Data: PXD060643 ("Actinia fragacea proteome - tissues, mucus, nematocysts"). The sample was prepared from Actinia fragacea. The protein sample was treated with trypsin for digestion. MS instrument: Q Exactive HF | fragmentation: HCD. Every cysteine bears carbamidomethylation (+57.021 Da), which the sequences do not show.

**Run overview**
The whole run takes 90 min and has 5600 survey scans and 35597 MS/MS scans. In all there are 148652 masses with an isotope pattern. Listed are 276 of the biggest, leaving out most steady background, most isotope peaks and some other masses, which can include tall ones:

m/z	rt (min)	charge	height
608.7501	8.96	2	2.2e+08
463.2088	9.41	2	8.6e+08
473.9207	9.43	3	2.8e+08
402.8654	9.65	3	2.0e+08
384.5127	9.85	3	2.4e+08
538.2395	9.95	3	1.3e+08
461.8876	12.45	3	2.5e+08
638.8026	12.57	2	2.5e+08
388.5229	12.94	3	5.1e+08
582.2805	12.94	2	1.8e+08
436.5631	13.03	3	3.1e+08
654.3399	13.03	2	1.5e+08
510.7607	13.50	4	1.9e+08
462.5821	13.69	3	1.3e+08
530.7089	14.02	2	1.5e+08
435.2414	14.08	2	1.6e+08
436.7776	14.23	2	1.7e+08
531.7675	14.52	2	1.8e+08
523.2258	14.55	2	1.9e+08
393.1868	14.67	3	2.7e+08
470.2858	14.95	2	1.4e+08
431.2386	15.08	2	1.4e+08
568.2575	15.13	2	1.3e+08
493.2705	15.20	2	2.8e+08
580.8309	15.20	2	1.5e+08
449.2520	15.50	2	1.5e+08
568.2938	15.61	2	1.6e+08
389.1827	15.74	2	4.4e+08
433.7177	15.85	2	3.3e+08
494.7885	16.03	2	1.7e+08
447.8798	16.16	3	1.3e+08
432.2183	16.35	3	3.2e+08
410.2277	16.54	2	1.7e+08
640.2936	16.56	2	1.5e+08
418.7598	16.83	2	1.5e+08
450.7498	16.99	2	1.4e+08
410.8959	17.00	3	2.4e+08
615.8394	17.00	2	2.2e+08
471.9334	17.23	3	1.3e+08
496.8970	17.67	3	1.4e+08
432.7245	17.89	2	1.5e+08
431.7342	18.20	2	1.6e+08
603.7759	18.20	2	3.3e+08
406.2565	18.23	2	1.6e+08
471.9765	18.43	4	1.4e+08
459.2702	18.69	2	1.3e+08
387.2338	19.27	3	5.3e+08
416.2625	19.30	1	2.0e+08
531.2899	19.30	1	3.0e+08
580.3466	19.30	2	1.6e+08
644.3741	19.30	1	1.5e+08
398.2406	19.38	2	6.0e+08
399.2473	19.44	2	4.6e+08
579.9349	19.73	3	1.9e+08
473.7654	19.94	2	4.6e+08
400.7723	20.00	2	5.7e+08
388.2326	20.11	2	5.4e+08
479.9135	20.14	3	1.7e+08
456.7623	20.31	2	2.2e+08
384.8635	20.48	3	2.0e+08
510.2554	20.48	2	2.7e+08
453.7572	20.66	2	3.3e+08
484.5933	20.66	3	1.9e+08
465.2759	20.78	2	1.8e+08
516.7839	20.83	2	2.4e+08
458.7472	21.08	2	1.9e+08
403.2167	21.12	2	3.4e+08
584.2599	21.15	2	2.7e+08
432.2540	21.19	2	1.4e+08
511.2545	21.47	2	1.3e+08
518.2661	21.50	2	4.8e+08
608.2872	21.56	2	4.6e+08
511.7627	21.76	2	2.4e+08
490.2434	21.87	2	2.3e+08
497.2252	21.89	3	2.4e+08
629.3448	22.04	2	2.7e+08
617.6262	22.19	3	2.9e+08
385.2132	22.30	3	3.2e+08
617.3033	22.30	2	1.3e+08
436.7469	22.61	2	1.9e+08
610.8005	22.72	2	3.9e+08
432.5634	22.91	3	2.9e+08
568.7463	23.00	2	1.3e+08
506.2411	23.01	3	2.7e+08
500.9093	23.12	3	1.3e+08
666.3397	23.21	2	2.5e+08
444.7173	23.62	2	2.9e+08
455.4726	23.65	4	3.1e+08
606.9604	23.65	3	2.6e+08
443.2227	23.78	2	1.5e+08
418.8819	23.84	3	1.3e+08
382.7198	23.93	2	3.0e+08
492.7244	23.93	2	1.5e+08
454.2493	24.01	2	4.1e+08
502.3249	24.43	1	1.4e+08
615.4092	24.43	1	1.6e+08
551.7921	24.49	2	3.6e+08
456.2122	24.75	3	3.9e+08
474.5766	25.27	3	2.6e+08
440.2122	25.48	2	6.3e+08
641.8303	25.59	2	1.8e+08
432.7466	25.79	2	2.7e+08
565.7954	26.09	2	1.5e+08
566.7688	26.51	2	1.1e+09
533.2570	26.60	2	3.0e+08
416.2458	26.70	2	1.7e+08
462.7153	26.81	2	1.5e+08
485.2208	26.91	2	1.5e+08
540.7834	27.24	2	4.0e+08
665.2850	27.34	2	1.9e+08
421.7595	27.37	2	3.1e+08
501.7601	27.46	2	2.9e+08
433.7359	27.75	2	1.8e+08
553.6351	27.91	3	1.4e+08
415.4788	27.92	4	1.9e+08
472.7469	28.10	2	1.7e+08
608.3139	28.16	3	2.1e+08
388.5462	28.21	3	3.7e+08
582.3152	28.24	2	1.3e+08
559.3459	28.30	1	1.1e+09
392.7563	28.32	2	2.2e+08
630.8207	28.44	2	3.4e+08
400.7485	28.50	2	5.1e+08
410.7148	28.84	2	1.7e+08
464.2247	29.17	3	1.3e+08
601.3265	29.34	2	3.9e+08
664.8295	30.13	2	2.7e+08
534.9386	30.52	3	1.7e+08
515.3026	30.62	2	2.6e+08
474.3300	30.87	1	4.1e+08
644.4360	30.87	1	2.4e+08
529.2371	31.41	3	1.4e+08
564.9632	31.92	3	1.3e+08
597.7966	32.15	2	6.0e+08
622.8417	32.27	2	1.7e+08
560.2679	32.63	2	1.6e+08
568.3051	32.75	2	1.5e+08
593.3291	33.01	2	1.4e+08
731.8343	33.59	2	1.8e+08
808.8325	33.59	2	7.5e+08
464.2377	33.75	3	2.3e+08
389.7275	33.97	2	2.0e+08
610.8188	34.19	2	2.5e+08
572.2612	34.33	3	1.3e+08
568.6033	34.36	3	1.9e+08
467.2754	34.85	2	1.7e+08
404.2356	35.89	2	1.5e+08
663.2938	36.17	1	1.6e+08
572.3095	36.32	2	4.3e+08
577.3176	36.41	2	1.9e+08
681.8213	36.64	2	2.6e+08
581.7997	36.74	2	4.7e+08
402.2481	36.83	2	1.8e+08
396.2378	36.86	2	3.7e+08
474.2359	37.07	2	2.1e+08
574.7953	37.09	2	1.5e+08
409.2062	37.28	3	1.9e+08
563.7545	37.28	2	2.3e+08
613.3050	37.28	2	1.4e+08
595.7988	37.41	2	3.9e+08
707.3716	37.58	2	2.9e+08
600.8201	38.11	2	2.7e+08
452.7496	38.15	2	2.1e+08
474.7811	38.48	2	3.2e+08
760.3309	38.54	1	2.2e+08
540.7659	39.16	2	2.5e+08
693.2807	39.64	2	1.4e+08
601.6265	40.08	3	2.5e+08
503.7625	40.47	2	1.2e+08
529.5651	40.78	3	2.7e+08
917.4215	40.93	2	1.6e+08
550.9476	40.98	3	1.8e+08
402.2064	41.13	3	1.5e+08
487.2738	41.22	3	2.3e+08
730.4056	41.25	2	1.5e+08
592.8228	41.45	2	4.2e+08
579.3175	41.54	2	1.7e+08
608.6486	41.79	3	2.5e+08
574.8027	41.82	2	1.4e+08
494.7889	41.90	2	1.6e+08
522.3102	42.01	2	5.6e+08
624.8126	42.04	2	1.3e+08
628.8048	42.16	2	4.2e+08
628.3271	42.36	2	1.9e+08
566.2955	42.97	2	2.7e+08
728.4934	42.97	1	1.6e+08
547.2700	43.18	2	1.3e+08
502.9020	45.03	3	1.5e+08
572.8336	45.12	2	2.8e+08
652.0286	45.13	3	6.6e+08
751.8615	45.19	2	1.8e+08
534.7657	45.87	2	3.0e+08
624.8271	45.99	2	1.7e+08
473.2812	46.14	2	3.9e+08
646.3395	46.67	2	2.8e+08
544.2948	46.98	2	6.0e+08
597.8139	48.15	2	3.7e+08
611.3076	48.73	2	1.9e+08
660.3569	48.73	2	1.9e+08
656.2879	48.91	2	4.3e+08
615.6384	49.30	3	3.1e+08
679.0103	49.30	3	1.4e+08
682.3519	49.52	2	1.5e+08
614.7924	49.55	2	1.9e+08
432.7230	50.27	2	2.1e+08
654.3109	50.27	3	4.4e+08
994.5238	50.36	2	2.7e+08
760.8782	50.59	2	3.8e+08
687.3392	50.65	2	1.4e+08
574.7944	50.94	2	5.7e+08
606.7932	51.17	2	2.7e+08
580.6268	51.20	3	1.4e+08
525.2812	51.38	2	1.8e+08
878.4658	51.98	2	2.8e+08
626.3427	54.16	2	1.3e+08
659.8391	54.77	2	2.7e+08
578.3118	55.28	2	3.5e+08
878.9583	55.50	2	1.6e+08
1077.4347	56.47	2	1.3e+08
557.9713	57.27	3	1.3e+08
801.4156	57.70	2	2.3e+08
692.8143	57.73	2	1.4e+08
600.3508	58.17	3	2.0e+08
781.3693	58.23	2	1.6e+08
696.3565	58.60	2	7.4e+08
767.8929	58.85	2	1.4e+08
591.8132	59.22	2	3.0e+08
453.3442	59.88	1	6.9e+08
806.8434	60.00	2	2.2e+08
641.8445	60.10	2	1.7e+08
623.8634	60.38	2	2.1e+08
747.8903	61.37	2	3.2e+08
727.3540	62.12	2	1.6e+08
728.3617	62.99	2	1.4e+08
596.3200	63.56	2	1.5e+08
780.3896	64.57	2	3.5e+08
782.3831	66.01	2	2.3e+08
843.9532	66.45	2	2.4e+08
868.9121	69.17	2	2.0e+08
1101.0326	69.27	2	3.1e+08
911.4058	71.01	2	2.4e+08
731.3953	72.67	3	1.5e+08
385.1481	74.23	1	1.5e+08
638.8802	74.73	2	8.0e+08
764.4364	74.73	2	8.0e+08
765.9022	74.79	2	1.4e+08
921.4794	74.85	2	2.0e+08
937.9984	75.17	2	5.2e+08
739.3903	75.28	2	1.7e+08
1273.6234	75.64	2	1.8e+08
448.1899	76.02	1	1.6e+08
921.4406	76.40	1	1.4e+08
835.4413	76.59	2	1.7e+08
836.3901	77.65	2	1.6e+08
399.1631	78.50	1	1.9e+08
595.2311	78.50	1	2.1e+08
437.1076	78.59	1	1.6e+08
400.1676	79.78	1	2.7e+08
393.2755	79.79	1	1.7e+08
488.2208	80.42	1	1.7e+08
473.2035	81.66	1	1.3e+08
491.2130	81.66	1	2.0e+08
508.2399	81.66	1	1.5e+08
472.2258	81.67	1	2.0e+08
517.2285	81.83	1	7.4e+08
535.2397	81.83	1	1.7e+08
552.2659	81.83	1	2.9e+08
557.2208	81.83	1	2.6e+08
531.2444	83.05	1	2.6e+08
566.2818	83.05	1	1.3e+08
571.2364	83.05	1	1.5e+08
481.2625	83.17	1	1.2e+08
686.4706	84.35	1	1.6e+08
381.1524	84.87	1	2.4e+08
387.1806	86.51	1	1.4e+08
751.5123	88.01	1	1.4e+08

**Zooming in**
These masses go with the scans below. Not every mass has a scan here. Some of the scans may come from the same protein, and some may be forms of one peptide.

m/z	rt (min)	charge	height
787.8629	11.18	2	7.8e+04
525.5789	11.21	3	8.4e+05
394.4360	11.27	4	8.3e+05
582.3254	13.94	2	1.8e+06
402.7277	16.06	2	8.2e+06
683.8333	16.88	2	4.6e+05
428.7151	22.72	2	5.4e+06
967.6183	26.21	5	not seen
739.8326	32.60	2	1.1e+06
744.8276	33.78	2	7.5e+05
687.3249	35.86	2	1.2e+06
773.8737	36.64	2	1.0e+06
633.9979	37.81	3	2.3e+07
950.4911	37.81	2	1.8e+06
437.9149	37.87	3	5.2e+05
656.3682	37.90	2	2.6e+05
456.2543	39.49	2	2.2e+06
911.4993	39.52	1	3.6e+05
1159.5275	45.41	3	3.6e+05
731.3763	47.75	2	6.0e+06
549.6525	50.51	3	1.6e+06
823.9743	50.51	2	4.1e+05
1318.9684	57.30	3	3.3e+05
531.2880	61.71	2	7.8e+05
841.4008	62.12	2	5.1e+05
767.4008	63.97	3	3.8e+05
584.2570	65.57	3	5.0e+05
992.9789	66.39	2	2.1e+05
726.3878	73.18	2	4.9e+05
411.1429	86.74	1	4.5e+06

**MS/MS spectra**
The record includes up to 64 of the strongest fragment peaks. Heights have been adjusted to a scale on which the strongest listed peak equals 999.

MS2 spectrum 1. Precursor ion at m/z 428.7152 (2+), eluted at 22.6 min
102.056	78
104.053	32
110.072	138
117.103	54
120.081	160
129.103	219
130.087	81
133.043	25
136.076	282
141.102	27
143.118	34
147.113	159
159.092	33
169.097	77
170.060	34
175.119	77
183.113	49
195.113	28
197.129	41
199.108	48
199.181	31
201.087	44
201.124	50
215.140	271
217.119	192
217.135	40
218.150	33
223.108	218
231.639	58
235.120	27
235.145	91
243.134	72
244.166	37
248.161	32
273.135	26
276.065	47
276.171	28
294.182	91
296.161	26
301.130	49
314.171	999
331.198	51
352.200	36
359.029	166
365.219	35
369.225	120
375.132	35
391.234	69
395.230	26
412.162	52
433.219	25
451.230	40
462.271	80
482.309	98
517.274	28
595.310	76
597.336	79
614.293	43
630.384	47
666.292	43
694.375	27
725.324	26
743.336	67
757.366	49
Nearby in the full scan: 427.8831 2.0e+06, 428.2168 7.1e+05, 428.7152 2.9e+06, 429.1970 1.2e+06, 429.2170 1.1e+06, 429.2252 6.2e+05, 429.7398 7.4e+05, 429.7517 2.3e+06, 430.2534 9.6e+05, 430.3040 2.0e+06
Peak annotations: 217.119 y(2)+ +PT, 314.171 y(3)+ +P, 451.230 y(4)+ +H, 614.293 y(5)+ +Y, 743.336 y(6)+ +E, 243.134 b(2)+ +IE, 102.056 y(1)-H2O+, 199.108 y(2)-H2O+, 296.161 y(3)-H2O+, 433.219 y(4)-H2O+, 725.324 y(6)-H2O+, 215.140 a(2)+, 195.113 internal PP, 235.120 internal HP, 273.135 internal YH-CO, 301.130 internal YH, 110.072 H immonium, 136.076 Y immonium
Putative IDs:
* IEYHPPT [0.99]
Source protein: C-type mannose receptor 2-like (LOC116298774, A0A6P8IC09, Actinia tenebrosa)

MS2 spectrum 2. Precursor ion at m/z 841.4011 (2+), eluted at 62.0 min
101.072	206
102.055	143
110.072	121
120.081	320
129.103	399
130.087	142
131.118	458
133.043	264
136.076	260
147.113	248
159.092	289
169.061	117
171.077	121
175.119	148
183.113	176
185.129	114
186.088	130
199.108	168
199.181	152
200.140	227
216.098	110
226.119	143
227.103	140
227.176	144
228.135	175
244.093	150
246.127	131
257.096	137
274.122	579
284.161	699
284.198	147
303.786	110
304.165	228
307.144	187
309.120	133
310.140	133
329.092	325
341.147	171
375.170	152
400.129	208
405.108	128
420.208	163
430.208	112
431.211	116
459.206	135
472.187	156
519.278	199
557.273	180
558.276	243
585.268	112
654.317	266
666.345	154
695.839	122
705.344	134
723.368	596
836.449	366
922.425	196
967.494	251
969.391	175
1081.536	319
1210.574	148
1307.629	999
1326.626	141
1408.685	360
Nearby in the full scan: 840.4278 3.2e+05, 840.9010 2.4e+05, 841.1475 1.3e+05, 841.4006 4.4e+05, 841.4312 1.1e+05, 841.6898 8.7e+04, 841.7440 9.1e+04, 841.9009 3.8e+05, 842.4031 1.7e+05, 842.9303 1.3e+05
Peak annotations: 147.113 y(1)+ +K, 420.208 y(4)+ +DSA, 519.278 y(5)+ +V, 666.345 y(6)+ +F, 723.368 y(7)+ +G, 836.449 y(8)+ +I, 967.494 y(9)+ +M, 1081.536 y(10)+ +N, 1210.574 y(11)+ +E, 1307.629 y(12)+ +P, 654.317 y(12)++, 1408.685 y(13)+ +T, 274.122 b(2)+ +LC, 375.170 b(3)+ +T, 129.103 y(1)-H2O+, 130.087 y(1)-NH3+, 200.140 y(2)-H2O+, 695.839 y(13)-H2O++, 246.127 a(2)+, 304.165 internal GFV, 341.147 internal PEN, 472.187 internal PENM, 585.268 internal PENMI, 102.055 E immonium, 120.081 F immonium, 133.043 C(cam) immonium
Putative IDs:
* LCTPENMIGFVDSAK [0.99]
Source protein: Vesicle-fusing ATPase (LOC116306047, A0A6P8IX45, Actinia tenebrosa)

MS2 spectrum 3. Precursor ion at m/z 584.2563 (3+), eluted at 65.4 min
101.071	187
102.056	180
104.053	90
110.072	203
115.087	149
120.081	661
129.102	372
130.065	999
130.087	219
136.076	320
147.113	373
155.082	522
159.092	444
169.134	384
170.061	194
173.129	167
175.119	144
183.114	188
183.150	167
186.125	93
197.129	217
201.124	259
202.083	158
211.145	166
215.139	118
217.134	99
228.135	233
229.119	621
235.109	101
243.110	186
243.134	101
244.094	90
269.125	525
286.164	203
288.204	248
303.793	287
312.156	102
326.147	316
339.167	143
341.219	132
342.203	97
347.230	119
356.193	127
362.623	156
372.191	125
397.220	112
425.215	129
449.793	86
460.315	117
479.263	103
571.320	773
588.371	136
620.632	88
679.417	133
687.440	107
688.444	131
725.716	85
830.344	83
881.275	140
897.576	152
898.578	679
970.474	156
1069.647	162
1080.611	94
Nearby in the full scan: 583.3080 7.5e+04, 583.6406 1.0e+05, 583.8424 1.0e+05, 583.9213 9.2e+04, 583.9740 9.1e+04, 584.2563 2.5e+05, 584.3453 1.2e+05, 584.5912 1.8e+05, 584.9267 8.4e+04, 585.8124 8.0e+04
Peak annotations: none made
Putative IDs: unassigned

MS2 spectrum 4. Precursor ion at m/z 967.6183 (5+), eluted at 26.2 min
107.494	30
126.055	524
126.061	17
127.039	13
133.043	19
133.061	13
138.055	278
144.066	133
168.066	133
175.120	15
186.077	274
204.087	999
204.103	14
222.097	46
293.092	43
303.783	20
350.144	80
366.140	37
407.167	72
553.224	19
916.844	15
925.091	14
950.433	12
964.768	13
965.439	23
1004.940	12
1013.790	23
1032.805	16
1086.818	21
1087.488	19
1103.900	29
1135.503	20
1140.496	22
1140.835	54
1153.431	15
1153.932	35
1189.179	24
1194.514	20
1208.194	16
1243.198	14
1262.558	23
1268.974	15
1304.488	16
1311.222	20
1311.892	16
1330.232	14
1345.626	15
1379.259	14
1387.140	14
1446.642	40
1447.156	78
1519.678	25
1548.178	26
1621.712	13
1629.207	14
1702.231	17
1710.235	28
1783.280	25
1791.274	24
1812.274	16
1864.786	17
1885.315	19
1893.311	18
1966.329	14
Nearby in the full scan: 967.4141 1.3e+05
Peak annotations: none made
Putative IDs: unknown

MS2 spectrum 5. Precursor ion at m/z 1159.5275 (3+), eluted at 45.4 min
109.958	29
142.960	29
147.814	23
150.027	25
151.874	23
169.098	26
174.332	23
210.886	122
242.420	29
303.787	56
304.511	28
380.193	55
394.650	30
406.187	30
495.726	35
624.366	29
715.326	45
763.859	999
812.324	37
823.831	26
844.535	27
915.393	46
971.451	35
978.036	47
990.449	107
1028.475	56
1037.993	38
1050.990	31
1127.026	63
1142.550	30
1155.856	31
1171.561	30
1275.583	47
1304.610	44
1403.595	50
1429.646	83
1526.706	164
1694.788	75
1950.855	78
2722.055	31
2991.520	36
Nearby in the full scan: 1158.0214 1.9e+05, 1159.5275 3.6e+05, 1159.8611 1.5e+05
Peak annotations: 406.187 y(3)+ +CAR, 990.449 y(8)+, 495.726 y(8)++, 1275.583 y(11)+ +PST, 1429.646 y(13)+ +PG, 715.326 y(13)++, 1526.706 y(14)+ +P, 763.859 y(14)++, 1694.788 y(16)+ +PA, 1304.610 y(26)++, 812.324 b(9)+, 1403.595 b(16)+, 1950.855 b(22)+, 1028.475 y(20)-H2O++, 169.098 internal PA, 380.193 internal PPGQ
Putative IDs:
* GPP(ox)GDMGPSGP(ox)P(ox)GPPGPPGQPAPPGPSTP(ox)CPTICAR [0.15]
* GP(ox)PGDMGPSGPP(ox)GPP(ox)GPPGQPAPPGPSTP(ox)CPTICAR [0.15]
* GPPGDM(ox)GPSGP(ox)P(ox)GPPGPPGQPAPPGPSTP(ox)CPTICAR [0.05]
Same sequence; the site is what is uncertain.
Source protein: Collagen alpha-1(IX) chain-like (LOC116296641, A0A6P8I6A9, Actinia tenebrosa), if the peptide is right

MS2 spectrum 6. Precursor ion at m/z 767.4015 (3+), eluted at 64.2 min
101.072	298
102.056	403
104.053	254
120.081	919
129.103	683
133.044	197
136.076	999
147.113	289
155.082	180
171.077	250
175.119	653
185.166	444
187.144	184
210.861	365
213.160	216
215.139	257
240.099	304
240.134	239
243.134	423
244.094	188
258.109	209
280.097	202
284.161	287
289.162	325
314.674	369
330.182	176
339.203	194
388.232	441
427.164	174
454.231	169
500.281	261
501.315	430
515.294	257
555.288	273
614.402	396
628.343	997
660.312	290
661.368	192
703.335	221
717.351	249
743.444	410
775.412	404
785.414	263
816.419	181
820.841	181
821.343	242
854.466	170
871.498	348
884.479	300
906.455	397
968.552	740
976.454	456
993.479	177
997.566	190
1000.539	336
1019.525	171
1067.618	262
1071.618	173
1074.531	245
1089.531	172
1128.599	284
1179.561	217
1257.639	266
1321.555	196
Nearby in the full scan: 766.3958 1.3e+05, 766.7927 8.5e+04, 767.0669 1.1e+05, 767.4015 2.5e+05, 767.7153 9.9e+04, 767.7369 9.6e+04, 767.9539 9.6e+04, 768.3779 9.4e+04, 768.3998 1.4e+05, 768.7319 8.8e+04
Peak annotations: 175.119 y(1)+ +R, 289.162 y(2)+ +N, 388.232 y(3)+ +V, 501.315 y(4)+ +L, 614.402 y(5)+ +L, 743.444 y(6)+ +E, 871.498 y(7)+ +Q, 1000.539 y(8)+ +E, 1128.599 y(9)+ +Q, 1257.639 y(10)+ +E, 854.466 y(7)-NH3+, 240.134 b(2)-H2O+, 339.203 b(3)-H2O+, 454.231 b(4)-H2O+, 284.161 b(5)-H2O++, 102.056 a(1)+, 101.072 Q immonium
Putative IDs:
* EKVDLENTLEQEQELLVNR via the M+1 peak [0.98]
Source protein: Coiled-coil domain-containing protein 6-like isoform X1 (LOC116288237, A0A6P8H624, Actinia tenebrosa)

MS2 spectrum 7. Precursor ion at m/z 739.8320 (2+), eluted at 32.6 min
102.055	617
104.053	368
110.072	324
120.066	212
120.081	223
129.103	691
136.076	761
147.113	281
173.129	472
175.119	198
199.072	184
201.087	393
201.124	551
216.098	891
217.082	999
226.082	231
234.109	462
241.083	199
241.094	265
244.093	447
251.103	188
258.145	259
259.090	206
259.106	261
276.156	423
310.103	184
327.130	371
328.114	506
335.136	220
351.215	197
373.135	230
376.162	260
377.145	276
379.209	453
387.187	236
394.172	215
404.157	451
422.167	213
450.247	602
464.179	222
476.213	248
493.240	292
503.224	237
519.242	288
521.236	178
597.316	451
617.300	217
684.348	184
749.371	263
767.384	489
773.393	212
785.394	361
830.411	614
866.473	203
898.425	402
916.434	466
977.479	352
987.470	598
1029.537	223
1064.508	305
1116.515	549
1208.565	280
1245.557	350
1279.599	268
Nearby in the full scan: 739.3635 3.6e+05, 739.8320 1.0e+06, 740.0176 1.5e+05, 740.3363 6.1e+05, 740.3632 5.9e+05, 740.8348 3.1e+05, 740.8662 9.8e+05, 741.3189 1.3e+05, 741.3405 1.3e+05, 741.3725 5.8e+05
Peak annotations: none made
Putative IDs: unidentified

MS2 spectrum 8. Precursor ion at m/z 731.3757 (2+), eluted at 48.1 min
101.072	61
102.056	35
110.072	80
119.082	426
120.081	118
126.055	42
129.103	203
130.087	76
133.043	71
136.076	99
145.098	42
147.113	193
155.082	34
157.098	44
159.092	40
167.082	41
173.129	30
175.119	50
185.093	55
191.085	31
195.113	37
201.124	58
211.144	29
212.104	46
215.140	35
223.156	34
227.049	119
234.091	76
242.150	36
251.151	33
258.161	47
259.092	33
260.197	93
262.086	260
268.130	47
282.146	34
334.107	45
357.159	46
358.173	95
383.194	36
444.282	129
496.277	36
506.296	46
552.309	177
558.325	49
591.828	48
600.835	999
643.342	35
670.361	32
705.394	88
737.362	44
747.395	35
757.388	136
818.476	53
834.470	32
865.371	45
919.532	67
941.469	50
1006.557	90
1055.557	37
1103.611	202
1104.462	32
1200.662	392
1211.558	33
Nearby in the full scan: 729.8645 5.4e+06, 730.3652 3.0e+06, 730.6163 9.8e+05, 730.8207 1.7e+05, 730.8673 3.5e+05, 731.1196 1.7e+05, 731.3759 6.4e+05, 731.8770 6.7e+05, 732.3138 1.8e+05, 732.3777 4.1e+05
Peak annotations: 147.113 y(1)+ +K, 260.197 y(2)+ +L, 444.282 y(4)+ +PS, 558.325 y(5)+ +N, 705.394 y(6)+ +F, 818.476 y(7)+ +L, 919.532 y(8)+ +T, 1006.557 y(9)+ +S, 1103.611 y(10)+ +P, 552.309 y(10)++, 1200.662 y(11)+ +P, 600.835 y(11)++, 262.086 b(2)+ +TC, 129.103 y(1)-H2O+, 130.087 y(1)-NH3+, 591.828 y(11)-H2O++, 234.091 a(2)+, 157.098 internal PS-CO, 167.082 internal PS-H2O, 173.129 internal SL-CO, 185.093 internal PS, 195.113 internal PP, 201.124 internal SL, 212.104 internal NP, 215.140 internal TL, 282.146 internal PPS, 383.194 internal PPST, 496.277 internal PPSTL, 643.342 internal PPSTLF, 120.081 F immonium, 133.043 C(cam) immonium
Putative IDs:
* TCPPSTLFNPSLK [0.99]
Source protein: Tenascin-like (LOC116304725, A0A6P8IWC6, Actinia tenebrosa)

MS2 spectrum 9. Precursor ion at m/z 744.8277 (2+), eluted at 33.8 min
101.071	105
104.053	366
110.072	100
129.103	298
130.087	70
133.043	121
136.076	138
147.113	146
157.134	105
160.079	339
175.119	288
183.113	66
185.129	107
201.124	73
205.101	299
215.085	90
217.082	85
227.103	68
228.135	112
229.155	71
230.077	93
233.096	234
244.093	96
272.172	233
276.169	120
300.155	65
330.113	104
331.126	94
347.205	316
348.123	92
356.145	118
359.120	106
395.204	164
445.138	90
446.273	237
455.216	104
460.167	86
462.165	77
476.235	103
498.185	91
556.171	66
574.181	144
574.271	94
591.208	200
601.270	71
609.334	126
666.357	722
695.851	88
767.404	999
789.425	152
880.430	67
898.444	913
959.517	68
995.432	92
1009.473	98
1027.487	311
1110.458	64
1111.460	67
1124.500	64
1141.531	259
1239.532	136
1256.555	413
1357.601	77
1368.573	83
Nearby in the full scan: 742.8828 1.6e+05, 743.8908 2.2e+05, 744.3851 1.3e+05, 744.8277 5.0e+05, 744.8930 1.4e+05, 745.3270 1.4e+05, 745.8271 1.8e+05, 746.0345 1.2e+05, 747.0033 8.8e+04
Peak annotations: 175.119 y(1)+ +R, 276.169 y(2)+ +T, 347.205 y(3)+ +A, 446.273 y(4)+ +V, 609.334 y(5)+ +Y, 666.357 y(6)+ +G, 767.404 y(7)+ +T, 898.444 y(8)+ +M, 1027.487 y(9)+ +E, 1141.531 y(10)+ +N, 1256.555 y(11)+ +D, 1357.601 y(12)+ +T, 233.096 b(2)+ +MT, 348.123 b(3)+ +D, 462.165 b(4)+ +N, 591.208 b(5)+ +E, 880.430 y(8)-H2O+, 1009.473 y(9)-H2O+, 1124.500 y(10)-NH3+, 1239.532 y(11)-NH3+, 215.085 b(2)-H2O+, 330.113 b(3)-H2O+, 445.138 b(4)-NH3+, 574.181 b(5)-NH3+, 205.101 a(2)+, 217.082 internal TD, 230.077 internal DN, 244.093 internal NE, 331.126 internal TDN, 359.120 internal DNE, 460.167 internal TDNE, 104.053 M immonium, 136.076 Y immonium
Putative IDs:
* MTDNEMTGYVATR [0.99]
Source protein: mitogen-activated protein kinase (LOC116289446, A0A6P8H765, Actinia tenebrosa)

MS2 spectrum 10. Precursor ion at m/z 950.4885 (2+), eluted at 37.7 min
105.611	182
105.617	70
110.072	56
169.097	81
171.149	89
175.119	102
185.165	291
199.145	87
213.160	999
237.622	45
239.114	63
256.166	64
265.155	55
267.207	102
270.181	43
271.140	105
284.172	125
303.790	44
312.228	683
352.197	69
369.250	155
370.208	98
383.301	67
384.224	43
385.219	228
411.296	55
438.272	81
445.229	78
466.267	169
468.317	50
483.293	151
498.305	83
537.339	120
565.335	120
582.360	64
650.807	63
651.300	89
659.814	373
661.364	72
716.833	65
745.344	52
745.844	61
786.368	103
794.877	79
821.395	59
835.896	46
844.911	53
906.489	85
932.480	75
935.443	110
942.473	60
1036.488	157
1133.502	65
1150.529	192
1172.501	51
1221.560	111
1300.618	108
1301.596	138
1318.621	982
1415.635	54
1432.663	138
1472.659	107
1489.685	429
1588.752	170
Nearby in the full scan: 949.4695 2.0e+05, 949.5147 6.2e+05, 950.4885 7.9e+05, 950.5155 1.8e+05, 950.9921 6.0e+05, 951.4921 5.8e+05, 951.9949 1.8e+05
Peak annotations: 284.172 y(2)+ +HK, 385.219 y(3)+ +T, 498.305 y(4)+ +I, 661.364 y(5)+ +Y, 821.395 y(6)+ +C, 935.443 y(7)+ +N, 1036.488 y(8)+ +T, 1150.529 y(9)+ +N, 1221.560 y(10)+ +A, 1318.621 y(11)+ +P, 659.814 y(11)++, 1432.663 y(12)+ +N, 716.833 y(12)++, 1489.685 y(13)+ +G, 745.344 y(13)++, 1588.752 y(14)+ +V, 794.877 y(14)++, 213.160 b(2)+ +VL, 312.228 b(3)+ +V, 411.296 b(4)+ +V, 468.317 b(5)+ +G, 582.360 b(6)+ +N, 1133.502 y(9)-NH3+, 1300.618 y(11)-H2O+, 1301.596 y(11)-NH3+, 650.807 y(11)-H2O++, 651.300 y(11)-NH3++, 1415.635 y(12)-NH3+, 1472.659 y(13)-NH3+, 786.368 y(14)-NH3++, 835.896 y(15)-NH3++, 565.335 b(6)-NH3+, 185.165 a(2)+, 383.301 a(4)+, 169.097 internal PA, 171.149 internal VV-CO, 199.145 internal VV, 239.114 internal TH, 256.166 internal VVG, 271.140 internal VGN, 352.197 internal ITH, 369.250 internal LVVG, 370.208 internal VVGN, 110.072 H immonium, 745.844 y(13)++ 13C
Putative IDs:
* VLVVGNPANTNCYITHK [0.90]
Source protein: Malate dehydrogenase (LOC116288374, A0A6P8HEL0, Actinia tenebrosa)

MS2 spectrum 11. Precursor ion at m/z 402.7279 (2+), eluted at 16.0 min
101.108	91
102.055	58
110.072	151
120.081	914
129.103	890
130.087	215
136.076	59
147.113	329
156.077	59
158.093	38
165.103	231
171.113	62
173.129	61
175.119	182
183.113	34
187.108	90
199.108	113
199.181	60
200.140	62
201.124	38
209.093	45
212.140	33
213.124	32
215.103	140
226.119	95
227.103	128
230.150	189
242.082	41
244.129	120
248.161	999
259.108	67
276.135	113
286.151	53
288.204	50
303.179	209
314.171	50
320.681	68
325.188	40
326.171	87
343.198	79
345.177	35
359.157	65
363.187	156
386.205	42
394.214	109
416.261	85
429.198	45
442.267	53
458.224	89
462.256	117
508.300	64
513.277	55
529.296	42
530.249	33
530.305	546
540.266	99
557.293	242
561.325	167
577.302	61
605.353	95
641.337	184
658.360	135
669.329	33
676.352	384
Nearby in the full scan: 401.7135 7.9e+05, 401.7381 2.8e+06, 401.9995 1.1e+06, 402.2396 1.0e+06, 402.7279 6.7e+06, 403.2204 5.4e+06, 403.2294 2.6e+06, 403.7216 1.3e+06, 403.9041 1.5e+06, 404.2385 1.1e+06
Peak annotations: 147.113 y(1)+ +K, 248.161 y(2)+ +T, 561.325 y(5)+ +LAE, 676.352 y(6)+ +D, 244.129 b(2)+ +KD, 557.293 b(5)+ +LAE, 129.103 y(1)-H2O+, 130.087 y(1)-NH3+, 230.150 y(2)-H2O+, 226.119 b(2)-H2O+, 227.103 b(2)-NH3+, 540.266 b(5)-NH3+, 101.108 a(1)+, 529.296 a(5)+, 394.214 p-NH3++, 314.171 internal LAE, 429.198 internal DLAE, 102.055 E immonium
Putative IDs:
* KDLAETK [0.45]
Source protein: GRIP and coiled-coil domain-containing protein 2-like isoform X1 (LOC116303111, A0A6P8INM4, Actinia tenebrosa), if the peptide is right
Likely co-fragmented peptide: FQNIGAR (2+), giving 175.119 y(1)+, 276.135 b(2)+, 303.179 y(3)+, 416.261 y(4)+, 530.305 y(5)+, 658.360 y(6)+

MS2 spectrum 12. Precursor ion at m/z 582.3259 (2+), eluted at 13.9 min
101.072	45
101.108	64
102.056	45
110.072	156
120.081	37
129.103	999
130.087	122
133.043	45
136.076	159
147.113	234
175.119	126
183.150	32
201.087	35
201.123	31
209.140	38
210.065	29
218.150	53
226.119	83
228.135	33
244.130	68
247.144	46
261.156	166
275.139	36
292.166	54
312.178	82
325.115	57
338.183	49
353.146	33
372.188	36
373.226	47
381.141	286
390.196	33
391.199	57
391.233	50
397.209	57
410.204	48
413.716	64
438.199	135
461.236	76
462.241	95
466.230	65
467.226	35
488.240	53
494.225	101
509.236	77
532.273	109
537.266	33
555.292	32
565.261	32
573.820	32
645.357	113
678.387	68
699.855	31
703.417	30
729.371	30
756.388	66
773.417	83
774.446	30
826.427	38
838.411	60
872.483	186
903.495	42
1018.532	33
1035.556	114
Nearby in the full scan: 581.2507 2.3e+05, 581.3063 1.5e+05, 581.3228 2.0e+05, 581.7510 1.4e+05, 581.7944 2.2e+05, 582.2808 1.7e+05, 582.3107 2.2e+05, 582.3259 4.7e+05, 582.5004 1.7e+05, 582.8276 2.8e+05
Peak annotations: 147.113 y(1)+ +K, 261.156 y(2)+ +N, 390.196 y(3)+ +E, 461.236 y(4)+ +A, 532.273 y(5)+ +A, 645.357 y(6)+ +L, 773.417 y(7)+ +Q, 872.483 y(8)+ +V, 1035.556 y(9)+ +Y, 292.166 b(2)+ +KY, 391.233 b(3)+ +V, 703.417 b(6)+ +QLA, 774.446 b(7)+ +A, 903.495 b(8)+ +E, 129.103 y(1)-H2O+, 130.087 y(1)-NH3+, 244.130 y(2)-NH3+, 372.188 y(3)-H2O+, 756.388 y(7)-NH3+, 275.139 b(2)-NH3+, 373.226 b(3)-H2O+, 101.108 a(1)+, 391.199 internal YVQ, 101.072 Q immonium, 102.056 E immonium, 136.076 Y immonium
Putative IDs:
* KYVQLAAENK [0.99]
Source protein: Alpha-taxilin-like (LOC116286953, A0A6P8GYW7, Actinia tenebrosa)

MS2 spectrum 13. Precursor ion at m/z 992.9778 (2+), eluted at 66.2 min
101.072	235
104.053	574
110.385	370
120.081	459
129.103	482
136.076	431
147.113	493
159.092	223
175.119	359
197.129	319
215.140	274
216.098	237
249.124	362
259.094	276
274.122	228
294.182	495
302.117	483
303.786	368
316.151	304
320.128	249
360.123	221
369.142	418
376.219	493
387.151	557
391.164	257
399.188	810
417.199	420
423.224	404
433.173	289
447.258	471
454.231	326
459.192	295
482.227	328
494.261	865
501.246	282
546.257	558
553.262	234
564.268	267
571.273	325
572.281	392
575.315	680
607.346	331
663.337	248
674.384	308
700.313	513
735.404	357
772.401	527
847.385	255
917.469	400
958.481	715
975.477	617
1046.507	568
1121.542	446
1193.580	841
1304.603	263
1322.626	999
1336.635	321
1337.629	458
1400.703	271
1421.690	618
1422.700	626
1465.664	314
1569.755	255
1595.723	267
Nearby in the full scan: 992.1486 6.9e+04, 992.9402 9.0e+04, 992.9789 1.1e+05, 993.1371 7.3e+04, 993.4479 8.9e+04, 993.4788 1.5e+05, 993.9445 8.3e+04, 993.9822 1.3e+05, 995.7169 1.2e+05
Peak annotations: 147.113 y(1)+ +K, 376.219 y(4)+ +GTA, 447.258 y(5)+ +A, 575.315 y(6)+ +Q, 674.384 y(7)+ +V, 917.469 y(9)+ +NE, 1046.507 y(10)+ +E, 1193.580 y(11)+ +F, 1322.626 y(12)+ +E, 1421.690 y(13)+ +V, 316.151 b(3)+ +SDI, 417.199 b(4)+ +T, 564.268 b(5)+ +F, 663.337 b(6)+ +V, 129.103 y(1)-H2O+, 1304.603 y(12)-H2O+, 399.188 b(4)-H2O+, 546.257 b(5)-H2O+, 391.164 internal FEN, 101.072 Q immonium, 120.081 F immonium, 1422.700 y(13)+ 13C
Putative IDs:
* SDITFVEFENEVQAGTAK [0.99]
Source protein: U1 small nuclear ribonucleoprotein A-like isoform X1 (LOC116308596, A0A6P8J5F7, Actinia tenebrosa)

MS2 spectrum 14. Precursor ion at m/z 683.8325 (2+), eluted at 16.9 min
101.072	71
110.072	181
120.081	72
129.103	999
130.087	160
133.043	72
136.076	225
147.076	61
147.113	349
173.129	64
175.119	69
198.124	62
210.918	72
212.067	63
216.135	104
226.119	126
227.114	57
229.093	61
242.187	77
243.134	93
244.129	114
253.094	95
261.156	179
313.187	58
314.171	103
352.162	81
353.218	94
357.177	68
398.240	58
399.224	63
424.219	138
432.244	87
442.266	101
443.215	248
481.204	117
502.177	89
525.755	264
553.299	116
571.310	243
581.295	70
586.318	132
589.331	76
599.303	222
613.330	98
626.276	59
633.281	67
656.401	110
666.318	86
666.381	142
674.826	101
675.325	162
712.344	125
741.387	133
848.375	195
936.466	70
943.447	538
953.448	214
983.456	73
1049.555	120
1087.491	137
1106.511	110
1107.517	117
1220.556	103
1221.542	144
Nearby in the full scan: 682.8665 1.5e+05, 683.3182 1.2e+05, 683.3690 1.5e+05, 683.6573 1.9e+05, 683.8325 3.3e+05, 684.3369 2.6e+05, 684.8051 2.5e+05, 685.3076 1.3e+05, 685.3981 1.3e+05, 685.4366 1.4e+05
Peak annotations: 147.113 y(1)+ +K, 261.156 y(2)+ +N, 424.219 y(3)+ +Y, 626.276 y(5)+ +SD, 613.330 b(5)+, 741.387 b(6)+ +Q, 943.447 b(8)+ +SD, 1106.511 b(9)+ +Y, 1220.556 b(10)+ +N, 129.103 y(1)-H2O+, 130.087 y(1)-NH3+, 244.129 y(2)-NH3+, 674.826 p-H2O++, 675.325 p-NH3++, 101.072 Q immonium, 136.076 Y immonium, 1107.517 b(9)+ 13C
Putative IDs:
* ERDVLQSDYNK [0.99]
Source protein: Alpha-taxilin-like (LOC116286953, A0A6P8GYW7, Actinia tenebrosa)

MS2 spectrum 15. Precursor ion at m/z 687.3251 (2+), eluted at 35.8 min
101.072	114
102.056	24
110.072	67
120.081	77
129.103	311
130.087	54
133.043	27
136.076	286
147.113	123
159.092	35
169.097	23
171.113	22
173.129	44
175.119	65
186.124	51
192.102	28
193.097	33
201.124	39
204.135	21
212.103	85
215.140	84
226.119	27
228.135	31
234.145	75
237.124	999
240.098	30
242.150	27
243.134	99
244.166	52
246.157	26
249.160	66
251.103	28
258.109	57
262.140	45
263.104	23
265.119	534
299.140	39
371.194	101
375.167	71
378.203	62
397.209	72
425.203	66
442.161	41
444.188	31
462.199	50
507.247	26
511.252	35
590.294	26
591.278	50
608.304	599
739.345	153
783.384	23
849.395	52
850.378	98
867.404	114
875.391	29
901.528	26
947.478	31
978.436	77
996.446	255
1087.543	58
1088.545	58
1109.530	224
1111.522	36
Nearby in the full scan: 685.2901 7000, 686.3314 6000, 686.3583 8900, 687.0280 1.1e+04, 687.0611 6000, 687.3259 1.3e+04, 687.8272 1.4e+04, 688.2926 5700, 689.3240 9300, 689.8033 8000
Peak annotations: 147.113 y(1)+ +K, 234.145 y(2)+ +S, 397.209 y(3)+ +Y, 511.252 y(4)+ +N, 608.304 y(5)+ +P, 739.345 y(6)+ +M, 867.404 y(7)+ +Q, 996.446 y(8)+ +E, 1109.530 y(9)+ +I, 265.119 b(2)+ +TY, 378.203 b(3)+ +I, 507.247 b(4)+ +E, 129.103 y(1)-H2O+, 130.087 y(1)-NH3+, 590.294 y(5)-H2O+, 591.278 y(5)-NH3+, 849.395 y(7)-H2O+, 850.378 y(7)-NH3+, 425.203 y(7)-H2O++, 978.436 y(8)-H2O+, 237.124 a(2)+, 212.103 internal PN, 215.140 internal IE-CO, 240.098 internal EQ-H2O, 243.134 internal IE, 251.103 internal YS, 258.109 internal EQ, 371.194 internal IEQ, 375.167 internal PNY, 462.199 internal PNYS, 101.072 Q immonium, 102.056 E immonium, 136.076 Y immonium
Putative IDs:
* TYIEQMPNYSK [0.99]
Source protein: mitogen-activated protein kinase (LOC116289446, A0A6P8H765, Actinia tenebrosa)

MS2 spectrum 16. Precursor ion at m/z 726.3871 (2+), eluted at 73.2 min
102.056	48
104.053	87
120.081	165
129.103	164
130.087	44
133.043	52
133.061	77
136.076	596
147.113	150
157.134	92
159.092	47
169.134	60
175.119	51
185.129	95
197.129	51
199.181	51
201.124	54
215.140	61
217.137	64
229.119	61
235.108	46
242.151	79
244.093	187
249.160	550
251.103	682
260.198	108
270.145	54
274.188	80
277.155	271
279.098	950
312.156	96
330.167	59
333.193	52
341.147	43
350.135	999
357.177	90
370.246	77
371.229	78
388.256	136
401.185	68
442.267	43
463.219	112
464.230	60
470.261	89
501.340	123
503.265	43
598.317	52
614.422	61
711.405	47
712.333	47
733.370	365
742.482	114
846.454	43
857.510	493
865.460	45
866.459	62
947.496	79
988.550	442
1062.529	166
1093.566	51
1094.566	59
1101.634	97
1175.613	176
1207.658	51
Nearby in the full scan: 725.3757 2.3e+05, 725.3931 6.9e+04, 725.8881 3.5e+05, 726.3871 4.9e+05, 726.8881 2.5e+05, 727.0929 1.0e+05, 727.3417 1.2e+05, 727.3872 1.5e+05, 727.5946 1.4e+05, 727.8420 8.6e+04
Peak annotations: 147.113 y(1)+ +K, 333.193 y(2)+ +W, 464.230 y(3)+ +M, 733.370 y(6)+ +PTA, 846.454 y(7)+ +L, 947.496 y(8)+ +T, 1062.529 y(9)+ +D, 1175.613 y(10)+ +I, 277.155 b(2)+ +YL, 129.103 y(1)-H2O+, 130.087 y(1)-NH3+, 249.160 a(2)+, 270.145 internal PTA, 312.156 internal IDT-H2O, 330.167 internal IDT, 401.185 internal PTAM, 104.053 M immonium, 136.076 Y immonium, 159.092 W immonium
Putative IDs:
* YLIDTLPTAMWK [0.99]
Source protein: Bifunctional peptidase and arginyl-hydroxylase JMJD5-like (LOC116296538, A0A6P8HVJ2, Actinia tenebrosa)

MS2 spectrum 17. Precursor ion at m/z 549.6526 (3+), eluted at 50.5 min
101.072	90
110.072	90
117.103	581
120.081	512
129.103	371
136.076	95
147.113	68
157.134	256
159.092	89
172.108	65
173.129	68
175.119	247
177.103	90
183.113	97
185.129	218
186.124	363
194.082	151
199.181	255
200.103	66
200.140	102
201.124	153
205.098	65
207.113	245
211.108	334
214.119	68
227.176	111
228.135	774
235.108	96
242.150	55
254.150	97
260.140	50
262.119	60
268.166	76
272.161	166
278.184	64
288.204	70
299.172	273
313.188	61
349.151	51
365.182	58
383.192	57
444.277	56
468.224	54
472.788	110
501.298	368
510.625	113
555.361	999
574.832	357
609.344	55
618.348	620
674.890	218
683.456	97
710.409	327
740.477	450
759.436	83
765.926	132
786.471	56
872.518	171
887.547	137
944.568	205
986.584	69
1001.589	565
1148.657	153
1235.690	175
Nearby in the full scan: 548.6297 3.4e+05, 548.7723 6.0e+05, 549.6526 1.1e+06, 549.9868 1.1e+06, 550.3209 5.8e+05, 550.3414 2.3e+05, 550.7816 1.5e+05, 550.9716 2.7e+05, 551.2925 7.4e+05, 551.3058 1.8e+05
Peak annotations: 175.119 y(1)+ +R, 288.204 y(2)+ +I, 555.361 y(5)+ +PAV, 278.184 y(5)++, 683.456 y(6)+ +K, 740.477 y(7)+ +G, 887.547 y(8)+ +F, 444.277 y(8)++, 944.568 y(9)+ +G, 472.788 y(9)++, 1001.589 y(10)+ +G, 501.298 y(10)++, 1148.657 y(11)+ +F, 574.832 y(11)++, 1235.690 y(12)+ +S, 618.348 y(12)++, 674.890 y(13)++ +L, 710.409 y(14)++ +A, 228.135 b(2)+ +VQ, 299.172 b(3)+ +A, 609.344 y(12)-H2O++, 765.926 y(15)-NH3++, 211.108 b(2)-NH3+, 200.140 a(2)+, 157.134 internal AL-CO, 172.108 internal QA-CO, 173.129 internal LS-CO, 177.103 internal FG-CO, 183.113 internal LS-H2O, 185.129 internal AL, 186.124 internal GK, 200.103 internal QA, 201.124 internal LS, 205.098 internal FG, 207.113 internal SF-CO, 235.108 internal SF, 254.150 internal ALS-H2O, 262.119 internal FGG, 268.166 internal PAV, 272.161 internal ALS, 313.188 internal QAL, 349.151 internal SFGG, 101.072 Q immonium, 120.081 F immonium
Putative IDs:
* VQALSFGGFGKPAVIR [0.99]
Source protein: Tenascin-like (LOC116304725, A0A6P8IWC6, Actinia tenebrosa)

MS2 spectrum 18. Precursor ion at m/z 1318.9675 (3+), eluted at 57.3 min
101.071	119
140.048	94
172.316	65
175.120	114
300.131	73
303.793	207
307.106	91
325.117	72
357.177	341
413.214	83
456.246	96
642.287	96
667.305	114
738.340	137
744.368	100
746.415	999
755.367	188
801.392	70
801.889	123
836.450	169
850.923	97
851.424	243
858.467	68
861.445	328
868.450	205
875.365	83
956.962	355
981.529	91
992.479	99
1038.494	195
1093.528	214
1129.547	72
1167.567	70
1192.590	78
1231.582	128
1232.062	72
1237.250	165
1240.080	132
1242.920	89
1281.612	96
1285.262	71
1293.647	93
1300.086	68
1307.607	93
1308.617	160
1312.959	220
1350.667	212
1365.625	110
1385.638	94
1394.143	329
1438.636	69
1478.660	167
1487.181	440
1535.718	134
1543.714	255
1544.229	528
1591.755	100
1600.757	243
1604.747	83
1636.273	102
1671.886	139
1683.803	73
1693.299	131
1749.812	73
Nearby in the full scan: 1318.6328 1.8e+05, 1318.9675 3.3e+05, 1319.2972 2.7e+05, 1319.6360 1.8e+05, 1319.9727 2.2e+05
Peak annotations: 175.120 y(1)+ +R, 861.445 y(8)+, 992.479 y(9)+ +M, 1093.528 y(10)+ +T, 1192.590 y(11)+ +V, 1293.647 y(12)+ +T, 1350.667 y(13)+ +G, 744.368 y(14)++ +H, 801.392 y(15)++ +N, 850.923 y(16)++ +V, 956.962 y(18)++ +PD, 1038.494 y(19)++ +Y, 1240.080 y(23)++, 1308.617 y(24)++ +H, 1365.625 y(25)++ +N, 1394.143 y(26)++ +G, 1487.181 y(27)++ +W, 1543.714 y(28)++ +I, 1749.812 y(32)++, 357.177 b(3)+ +IDQ, 456.246 b(4)+ +V, 755.367 b(7)+ +NNA, 868.450 b(8)+ +I, 981.529 b(9)+ +I, 1683.803 y(16)-NH3+, 1231.582 y(23)-NH3++, 1300.086 y(24)-NH3++, 1385.638 y(26)-NH3++, 1478.660 y(27)-NH3++, 1591.755 y(29)-NH3++, 667.305 b(6)-NH3+, 738.340 b(7)-NH3+, 851.424 b(8)-NH3+, 1312.959 p-NH3+++, 300.131 internal NNA, 413.214 internal NNAI, 101.071 Q immonium, 801.889 y(15)++ 13C, 1544.229 y(28)++ 13C
Putative IDs:
* IDQVNNAIIWGNHSSTQYPDVNHGTVTMNGSEVSIR via the M+1 peak [0.95]
Source protein: Malate dehydrogenase (LOC116288374, A0A6P8HEL0, Actinia tenebrosa)

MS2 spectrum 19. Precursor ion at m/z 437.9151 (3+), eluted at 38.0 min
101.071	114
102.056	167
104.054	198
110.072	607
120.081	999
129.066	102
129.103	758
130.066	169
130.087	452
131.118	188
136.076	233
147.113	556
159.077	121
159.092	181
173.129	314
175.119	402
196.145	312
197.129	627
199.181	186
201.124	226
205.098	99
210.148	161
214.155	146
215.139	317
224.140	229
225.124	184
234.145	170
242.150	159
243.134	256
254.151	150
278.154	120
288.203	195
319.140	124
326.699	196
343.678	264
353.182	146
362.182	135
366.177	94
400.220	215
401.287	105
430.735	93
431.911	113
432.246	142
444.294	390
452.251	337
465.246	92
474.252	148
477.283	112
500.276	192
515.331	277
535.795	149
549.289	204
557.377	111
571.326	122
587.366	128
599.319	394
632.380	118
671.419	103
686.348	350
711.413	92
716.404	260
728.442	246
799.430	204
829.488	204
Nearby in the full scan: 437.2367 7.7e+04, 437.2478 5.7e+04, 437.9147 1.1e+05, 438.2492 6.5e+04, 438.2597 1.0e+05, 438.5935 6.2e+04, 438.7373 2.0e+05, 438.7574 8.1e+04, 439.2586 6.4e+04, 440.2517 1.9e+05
Peak annotations: 147.113 y(1)+ +K, 234.145 y(2)+ +S, 549.289 y(5)+ +DSL, 686.348 y(6)+ +H, 343.678 y(6)++, 799.430 y(7)+ +L, 500.276 y(9)++ +SI, 535.795 y(10)++ +A, 242.150 b(2)+ +QL, 400.220 b(4)+ +AS, 129.103 y(1)-H2O+, 130.087 y(1)-NH3+, 224.140 b(2)-H2O+, 225.124 b(2)-NH3+, 430.735 b(8)-H2O++, 474.252 b(9)-H2O++, 101.071 a(1)+, 214.155 a(2)+, 431.911 p-H2O+++, 366.177 internal LHD, 110.072 H immonium, 432.246 p-H2O+++ 13C
Putative IDs:
* QLASILHDSLSK [0.99]
Source protein: Pericentriolar material 1 protein-like isoform X1 (LOC116292407, A0A6P8HI87, Actinia tenebrosa)

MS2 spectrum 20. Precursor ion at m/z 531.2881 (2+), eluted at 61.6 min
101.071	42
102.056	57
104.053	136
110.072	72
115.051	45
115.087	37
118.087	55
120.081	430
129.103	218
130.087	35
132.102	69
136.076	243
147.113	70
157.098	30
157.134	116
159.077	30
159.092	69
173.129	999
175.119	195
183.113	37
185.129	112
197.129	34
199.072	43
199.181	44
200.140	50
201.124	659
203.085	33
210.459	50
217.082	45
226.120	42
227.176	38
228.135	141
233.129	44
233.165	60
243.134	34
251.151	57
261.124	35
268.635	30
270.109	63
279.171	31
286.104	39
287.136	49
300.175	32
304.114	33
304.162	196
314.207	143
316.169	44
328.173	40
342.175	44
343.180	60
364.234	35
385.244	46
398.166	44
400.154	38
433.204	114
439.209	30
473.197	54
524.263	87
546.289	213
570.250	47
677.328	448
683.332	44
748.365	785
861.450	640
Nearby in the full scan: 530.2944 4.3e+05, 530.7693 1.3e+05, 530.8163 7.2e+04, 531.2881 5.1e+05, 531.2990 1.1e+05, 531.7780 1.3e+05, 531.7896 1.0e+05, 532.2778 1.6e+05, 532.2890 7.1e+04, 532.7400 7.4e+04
Peak annotations: 175.119 y(1)+ +R, 304.162 y(2)+ +E, 433.204 y(3)+ +E, 546.289 y(4)+ +L, 677.328 y(5)+ +M, 748.365 y(6)+ +A, 861.450 y(7)+ +L, 201.124 b(2)+ +SL, 314.207 b(3)+ +L, 385.244 b(4)+ +A, 287.136 y(2)-NH3+, 183.113 b(2)-H2O+, 173.129 a(2)+, 157.134 internal LA-CO, 185.129 internal LA, 199.181 internal LL-CO, 203.085 internal AM, 227.176 internal LL, 243.134 internal LE, 316.169 internal LAM, 102.056 E immonium, 104.053 M immonium
Putative IDs:
* SLLAMLEER [0.99]
Source protein: Alpha-taxilin-like (LOC116286953, A0A6P8GYW7, Actinia tenebrosa)

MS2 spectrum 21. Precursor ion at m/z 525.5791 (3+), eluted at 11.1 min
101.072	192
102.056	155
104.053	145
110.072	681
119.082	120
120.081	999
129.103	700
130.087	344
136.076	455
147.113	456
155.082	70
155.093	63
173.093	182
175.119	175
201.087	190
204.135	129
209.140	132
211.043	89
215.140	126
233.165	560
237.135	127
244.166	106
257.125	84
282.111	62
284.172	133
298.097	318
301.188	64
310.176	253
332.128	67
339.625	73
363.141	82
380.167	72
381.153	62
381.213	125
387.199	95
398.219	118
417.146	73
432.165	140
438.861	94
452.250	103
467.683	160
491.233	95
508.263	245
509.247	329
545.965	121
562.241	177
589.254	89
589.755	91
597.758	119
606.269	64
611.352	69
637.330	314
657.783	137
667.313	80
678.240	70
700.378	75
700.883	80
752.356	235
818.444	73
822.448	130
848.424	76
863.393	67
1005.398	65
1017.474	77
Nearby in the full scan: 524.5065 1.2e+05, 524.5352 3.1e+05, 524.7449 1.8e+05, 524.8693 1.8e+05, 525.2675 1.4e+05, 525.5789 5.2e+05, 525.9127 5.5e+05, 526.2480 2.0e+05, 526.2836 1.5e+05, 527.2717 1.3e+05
Peak annotations: 147.113 y(1)+ +K, 310.176 y(2)+ +Y, 381.213 y(3)+ +A, 452.250 y(4)+ +A, 637.330 y(6)+ +GQ, 752.356 y(7)+ +N(deam), 1017.474 y(9)+ +HQ, 509.247 y(9)++, 589.254 y(10)++ +C, 657.783 y(11)++ +H, 438.861 y(11)+++, 398.219 b(3)+ +FIH, 562.241 b(9)++, 597.758 b(10)++ +A, 129.103 y(1)-H2O+, 130.087 y(1)-NH3+, 863.393 y(8)-NH3+, 233.165 a(2)+, 257.125 internal GQA, 298.097 internal HC, 381.153 internal HQN(deam), 101.072 Q immonium, 110.072 H immonium, 120.081 F immonium, 136.076 Y immonium, 589.755 y(10)++ 13C
Putative IDs:
* FIHCHQN(deam)GQAAYK [0.99]
Source protein: Tenascin-like (LOC116304725, A0A6P8IWC6, Actinia tenebrosa)

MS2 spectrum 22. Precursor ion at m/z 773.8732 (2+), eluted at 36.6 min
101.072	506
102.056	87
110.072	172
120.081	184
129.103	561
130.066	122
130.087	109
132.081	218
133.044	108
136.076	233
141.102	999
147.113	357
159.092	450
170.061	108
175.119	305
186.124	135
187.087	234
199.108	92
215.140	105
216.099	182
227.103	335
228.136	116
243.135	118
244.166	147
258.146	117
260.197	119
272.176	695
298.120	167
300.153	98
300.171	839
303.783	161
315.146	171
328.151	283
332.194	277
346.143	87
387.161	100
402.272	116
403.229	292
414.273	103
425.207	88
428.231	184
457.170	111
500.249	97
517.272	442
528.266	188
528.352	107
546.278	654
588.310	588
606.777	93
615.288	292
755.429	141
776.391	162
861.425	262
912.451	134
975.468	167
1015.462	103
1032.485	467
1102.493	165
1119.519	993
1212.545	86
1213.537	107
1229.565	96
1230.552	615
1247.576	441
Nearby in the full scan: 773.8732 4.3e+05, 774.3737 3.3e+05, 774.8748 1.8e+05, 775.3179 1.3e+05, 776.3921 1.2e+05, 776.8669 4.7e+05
Peak annotations: 147.113 y(1)+ +K, 332.194 y(3)+ +GQ, 403.229 y(4)+ +A, 517.272 y(5)+ +N, 588.310 y(6)+ +A, 861.425 y(8)+ +SW, 975.468 y(9)+ +N, 1032.485 y(10)+ +G, 1119.519 y(11)+ +S, 1247.576 y(12)+ +Q, 300.171 b(2)+ +LW, 428.231 b(3)+ +Q, 129.103 y(1)-H2O+, 130.087 y(1)-NH3+, 258.146 y(2)-NH3+, 500.249 y(5)-NH3+, 1015.462 y(10)-NH3+, 1102.493 y(11)-NH3+, 1229.565 y(12)-H2O+, 1230.552 y(12)-NH3+, 615.288 y(12)-H2O++, 272.176 a(2)+, 216.099 internal QS, 315.146 internal WQ, 387.161 internal QSGN, 101.072 Q immonium, 159.092 W immonium
Putative IDs:
* LWQSGNSWANAGQK [0.99]
Source protein: Zinc finger CCHC domain-containing protein 24-like (LOC116286993, A0A6P8H238, Actinia tenebrosa)

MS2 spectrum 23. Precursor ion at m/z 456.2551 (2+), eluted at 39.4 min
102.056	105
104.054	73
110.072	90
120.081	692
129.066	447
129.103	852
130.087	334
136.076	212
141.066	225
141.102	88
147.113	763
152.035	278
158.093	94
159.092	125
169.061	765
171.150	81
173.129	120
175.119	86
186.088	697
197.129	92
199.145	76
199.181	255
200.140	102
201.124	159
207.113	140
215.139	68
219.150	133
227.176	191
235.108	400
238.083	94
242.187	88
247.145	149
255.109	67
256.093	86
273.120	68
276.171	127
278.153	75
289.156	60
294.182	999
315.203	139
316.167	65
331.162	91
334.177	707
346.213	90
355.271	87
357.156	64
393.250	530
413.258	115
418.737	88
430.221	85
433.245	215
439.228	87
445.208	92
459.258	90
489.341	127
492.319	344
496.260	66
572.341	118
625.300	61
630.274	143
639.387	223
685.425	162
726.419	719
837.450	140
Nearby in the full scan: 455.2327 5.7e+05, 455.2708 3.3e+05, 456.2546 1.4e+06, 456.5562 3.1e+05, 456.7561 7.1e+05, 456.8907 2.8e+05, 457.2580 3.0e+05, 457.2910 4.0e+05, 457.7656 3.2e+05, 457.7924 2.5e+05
Peak annotations: 147.113 y(1)+ +K, 294.182 y(2)+ +F, 393.250 y(3)+ +V, 492.319 y(4)+ +V, 639.387 y(5)+ +F, 726.419 y(6)+ +S, 186.088 b(2)+ +GQ, 273.120 b(3)+ +S, 129.103 y(1)-H2O+, 130.087 y(1)-NH3+, 276.171 y(2)-H2O+, 837.450 y(7)-NH3+, 418.737 y(7)-H2O++, 169.061 b(2)-NH3+, 255.109 b(3)-H2O+, 256.093 b(3)-NH3+, 158.093 a(2)+, 171.150 internal VV-CO, 199.145 internal VV, 207.113 internal SF-CO, 219.150 internal FV-CO, 235.108 internal SF, 247.145 internal FV, 316.167 internal SFV-H2O, 334.177 internal SFV, 346.213 internal FVV, 433.245 internal SFVV, 120.081 F immonium
Putative IDs:
* GQSFVVFK [0.99]
Source protein: U1 small nuclear ribonucleoprotein A-like isoform X1 (LOC116308596, A0A6P8J5F7, Actinia tenebrosa)
Likely co-fragmented peptide: KSDPSDIEAFMK (3+), giving 278.153 y(2)+, 331.162 b(3)+, 496.260 y(4)+, 625.300 y(5)+, 630.274 b(6)+

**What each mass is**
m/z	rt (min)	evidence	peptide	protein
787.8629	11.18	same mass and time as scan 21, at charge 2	FIHCHQN(deam)GQAAYK	Tenascin-like (A0A6P8IWC6)
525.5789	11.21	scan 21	FIHCHQN(deam)GQAAYK	Tenascin-like (A0A6P8IWC6)
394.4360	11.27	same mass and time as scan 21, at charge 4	FIHCHQN(deam)GQAAYK	Tenascin-like (A0A6P8IWC6)
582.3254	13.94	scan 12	KYVQLAAENK	Alpha-taxilin-like (A0A6P8GYW7)
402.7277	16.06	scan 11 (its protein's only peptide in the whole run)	KDLAETK (only a guess)	GRIP and coiled-coil domain-containing protein 2-like isoform X1 (A0A6P8INM4), if the peptide is right (rests on one peptide)
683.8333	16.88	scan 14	ERDVLQSDYNK	Alpha-taxilin-like (A0A6P8GYW7)
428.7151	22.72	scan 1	IEYHPPT	C-type mannose receptor 2-like (A0A6P8IC09)
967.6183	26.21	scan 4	unassigned	-
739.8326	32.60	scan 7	unassigned	-
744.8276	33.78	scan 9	MTDNEMTGYVATR	mitogen-activated protein kinase (A0A6P8H765)
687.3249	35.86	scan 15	TYIEQMPNYSK	mitogen-activated protein kinase (A0A6P8H765)
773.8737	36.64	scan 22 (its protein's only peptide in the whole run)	LWQSGNSWANAGQK	Zinc finger CCHC domain-containing protein 24-like (A0A6P8H238) (rests on one peptide)
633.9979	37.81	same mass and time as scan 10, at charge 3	VLVVGNPANTNCYITHK	Malate dehydrogenase (A0A6P8HEL0)
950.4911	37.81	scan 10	VLVVGNPANTNCYITHK	Malate dehydrogenase (A0A6P8HEL0)
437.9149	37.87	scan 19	QLASILHDSLSK	Pericentriolar material 1 protein-like isoform X1 (A0A6P8HI87)
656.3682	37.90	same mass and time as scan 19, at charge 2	QLASILHDSLSK	Pericentriolar material 1 protein-like isoform X1 (A0A6P8HI87)
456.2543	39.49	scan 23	GQSFVVFK	U1 small nuclear ribonucleoprotein A-like isoform X1 (A0A6P8J5F7)
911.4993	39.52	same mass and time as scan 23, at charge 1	GQSFVVFK	U1 small nuclear ribonucleoprotein A-like isoform X1 (A0A6P8J5F7)
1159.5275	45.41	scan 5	GPP(ox)GDMGPSGP(ox)P(ox)GPPGPPGQPAPPGPSTP(ox)CPTICAR (only a guess)	Collagen alpha-1(IX) chain-like (A0A6P8I6A9), if the peptide is right
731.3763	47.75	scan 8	TCPPSTLFNPSLK	Tenascin-like (A0A6P8IWC6)
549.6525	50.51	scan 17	VQALSFGGFGKPAVIR	Tenascin-like (A0A6P8IWC6)
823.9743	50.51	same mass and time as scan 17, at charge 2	VQALSFGGFGKPAVIR	Tenascin-like (A0A6P8IWC6)
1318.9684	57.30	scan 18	IDQVNNAIIWGNHSSTQYPDVNHGTVTMNGSEVSIR via the M+1 peak	Malate dehydrogenase (A0A6P8HEL0)
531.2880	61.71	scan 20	SLLAMLEER	Alpha-taxilin-like (A0A6P8GYW7)
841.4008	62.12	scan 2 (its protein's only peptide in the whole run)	LCTPENMIGFVDSAK	Vesicle-fusing ATPase (A0A6P8IX45) (rests on one peptide)
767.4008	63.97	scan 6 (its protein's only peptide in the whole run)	EKVDLENTLEQEQELLVNR via the M+1 peak	Coiled-coil domain-containing protein 6-like isoform X1 (A0A6P8H624) (rests on one peptide)
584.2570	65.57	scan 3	unassigned	-
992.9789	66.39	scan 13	SDITFVEFENEVQAGTAK	U1 small nuclear ribonucleoprotein A-like isoform X1 (A0A6P8J5F7)
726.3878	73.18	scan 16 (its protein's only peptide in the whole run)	YLIDTLPTAMWK	Bifunctional peptidase and arginyl-hydroxylase JMJD5-like (A0A6P8HVJ2) (rests on one peptide)
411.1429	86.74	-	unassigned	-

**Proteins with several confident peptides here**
- Scans 8, 17 and 21: 3 peptides of Tenascin-like (LOC116304725, A0A6P8IWC6, Actinia tenebrosa). These scans cover residues 51-76 and 267-282 of its 347 residues.
- Scans 9 and 15: 2 peptides of mitogen-activated protein kinase (LOC116289446, A0A6P8H765, Actinia tenebrosa). These scans cover residues 181-193 and 264-274 of its 372 residues.
- Scans 10 and 18: 2 peptides of Malate dehydrogenase (LOC116288374, A0A6P8HEL0, Actinia tenebrosa). These scans cover residues 126-142 and 175-210 of its 333 residues.
- Scans 12, 14 and 20: 3 peptides of Alpha-taxilin-like (LOC116286953, A0A6P8GYW7, Actinia tenebrosa). These scans cover residues 88-97, 116-126 and 335-343 of its 577 residues.
- Scans 13 and 23: 2 peptides of U1 small nuclear ribonucleoprotein A-like isoform X1 (LOC116308596, A0A6P8J5F7, Actinia tenebrosa). These scans cover residues 50-57 and 208-225 of its 246 residues.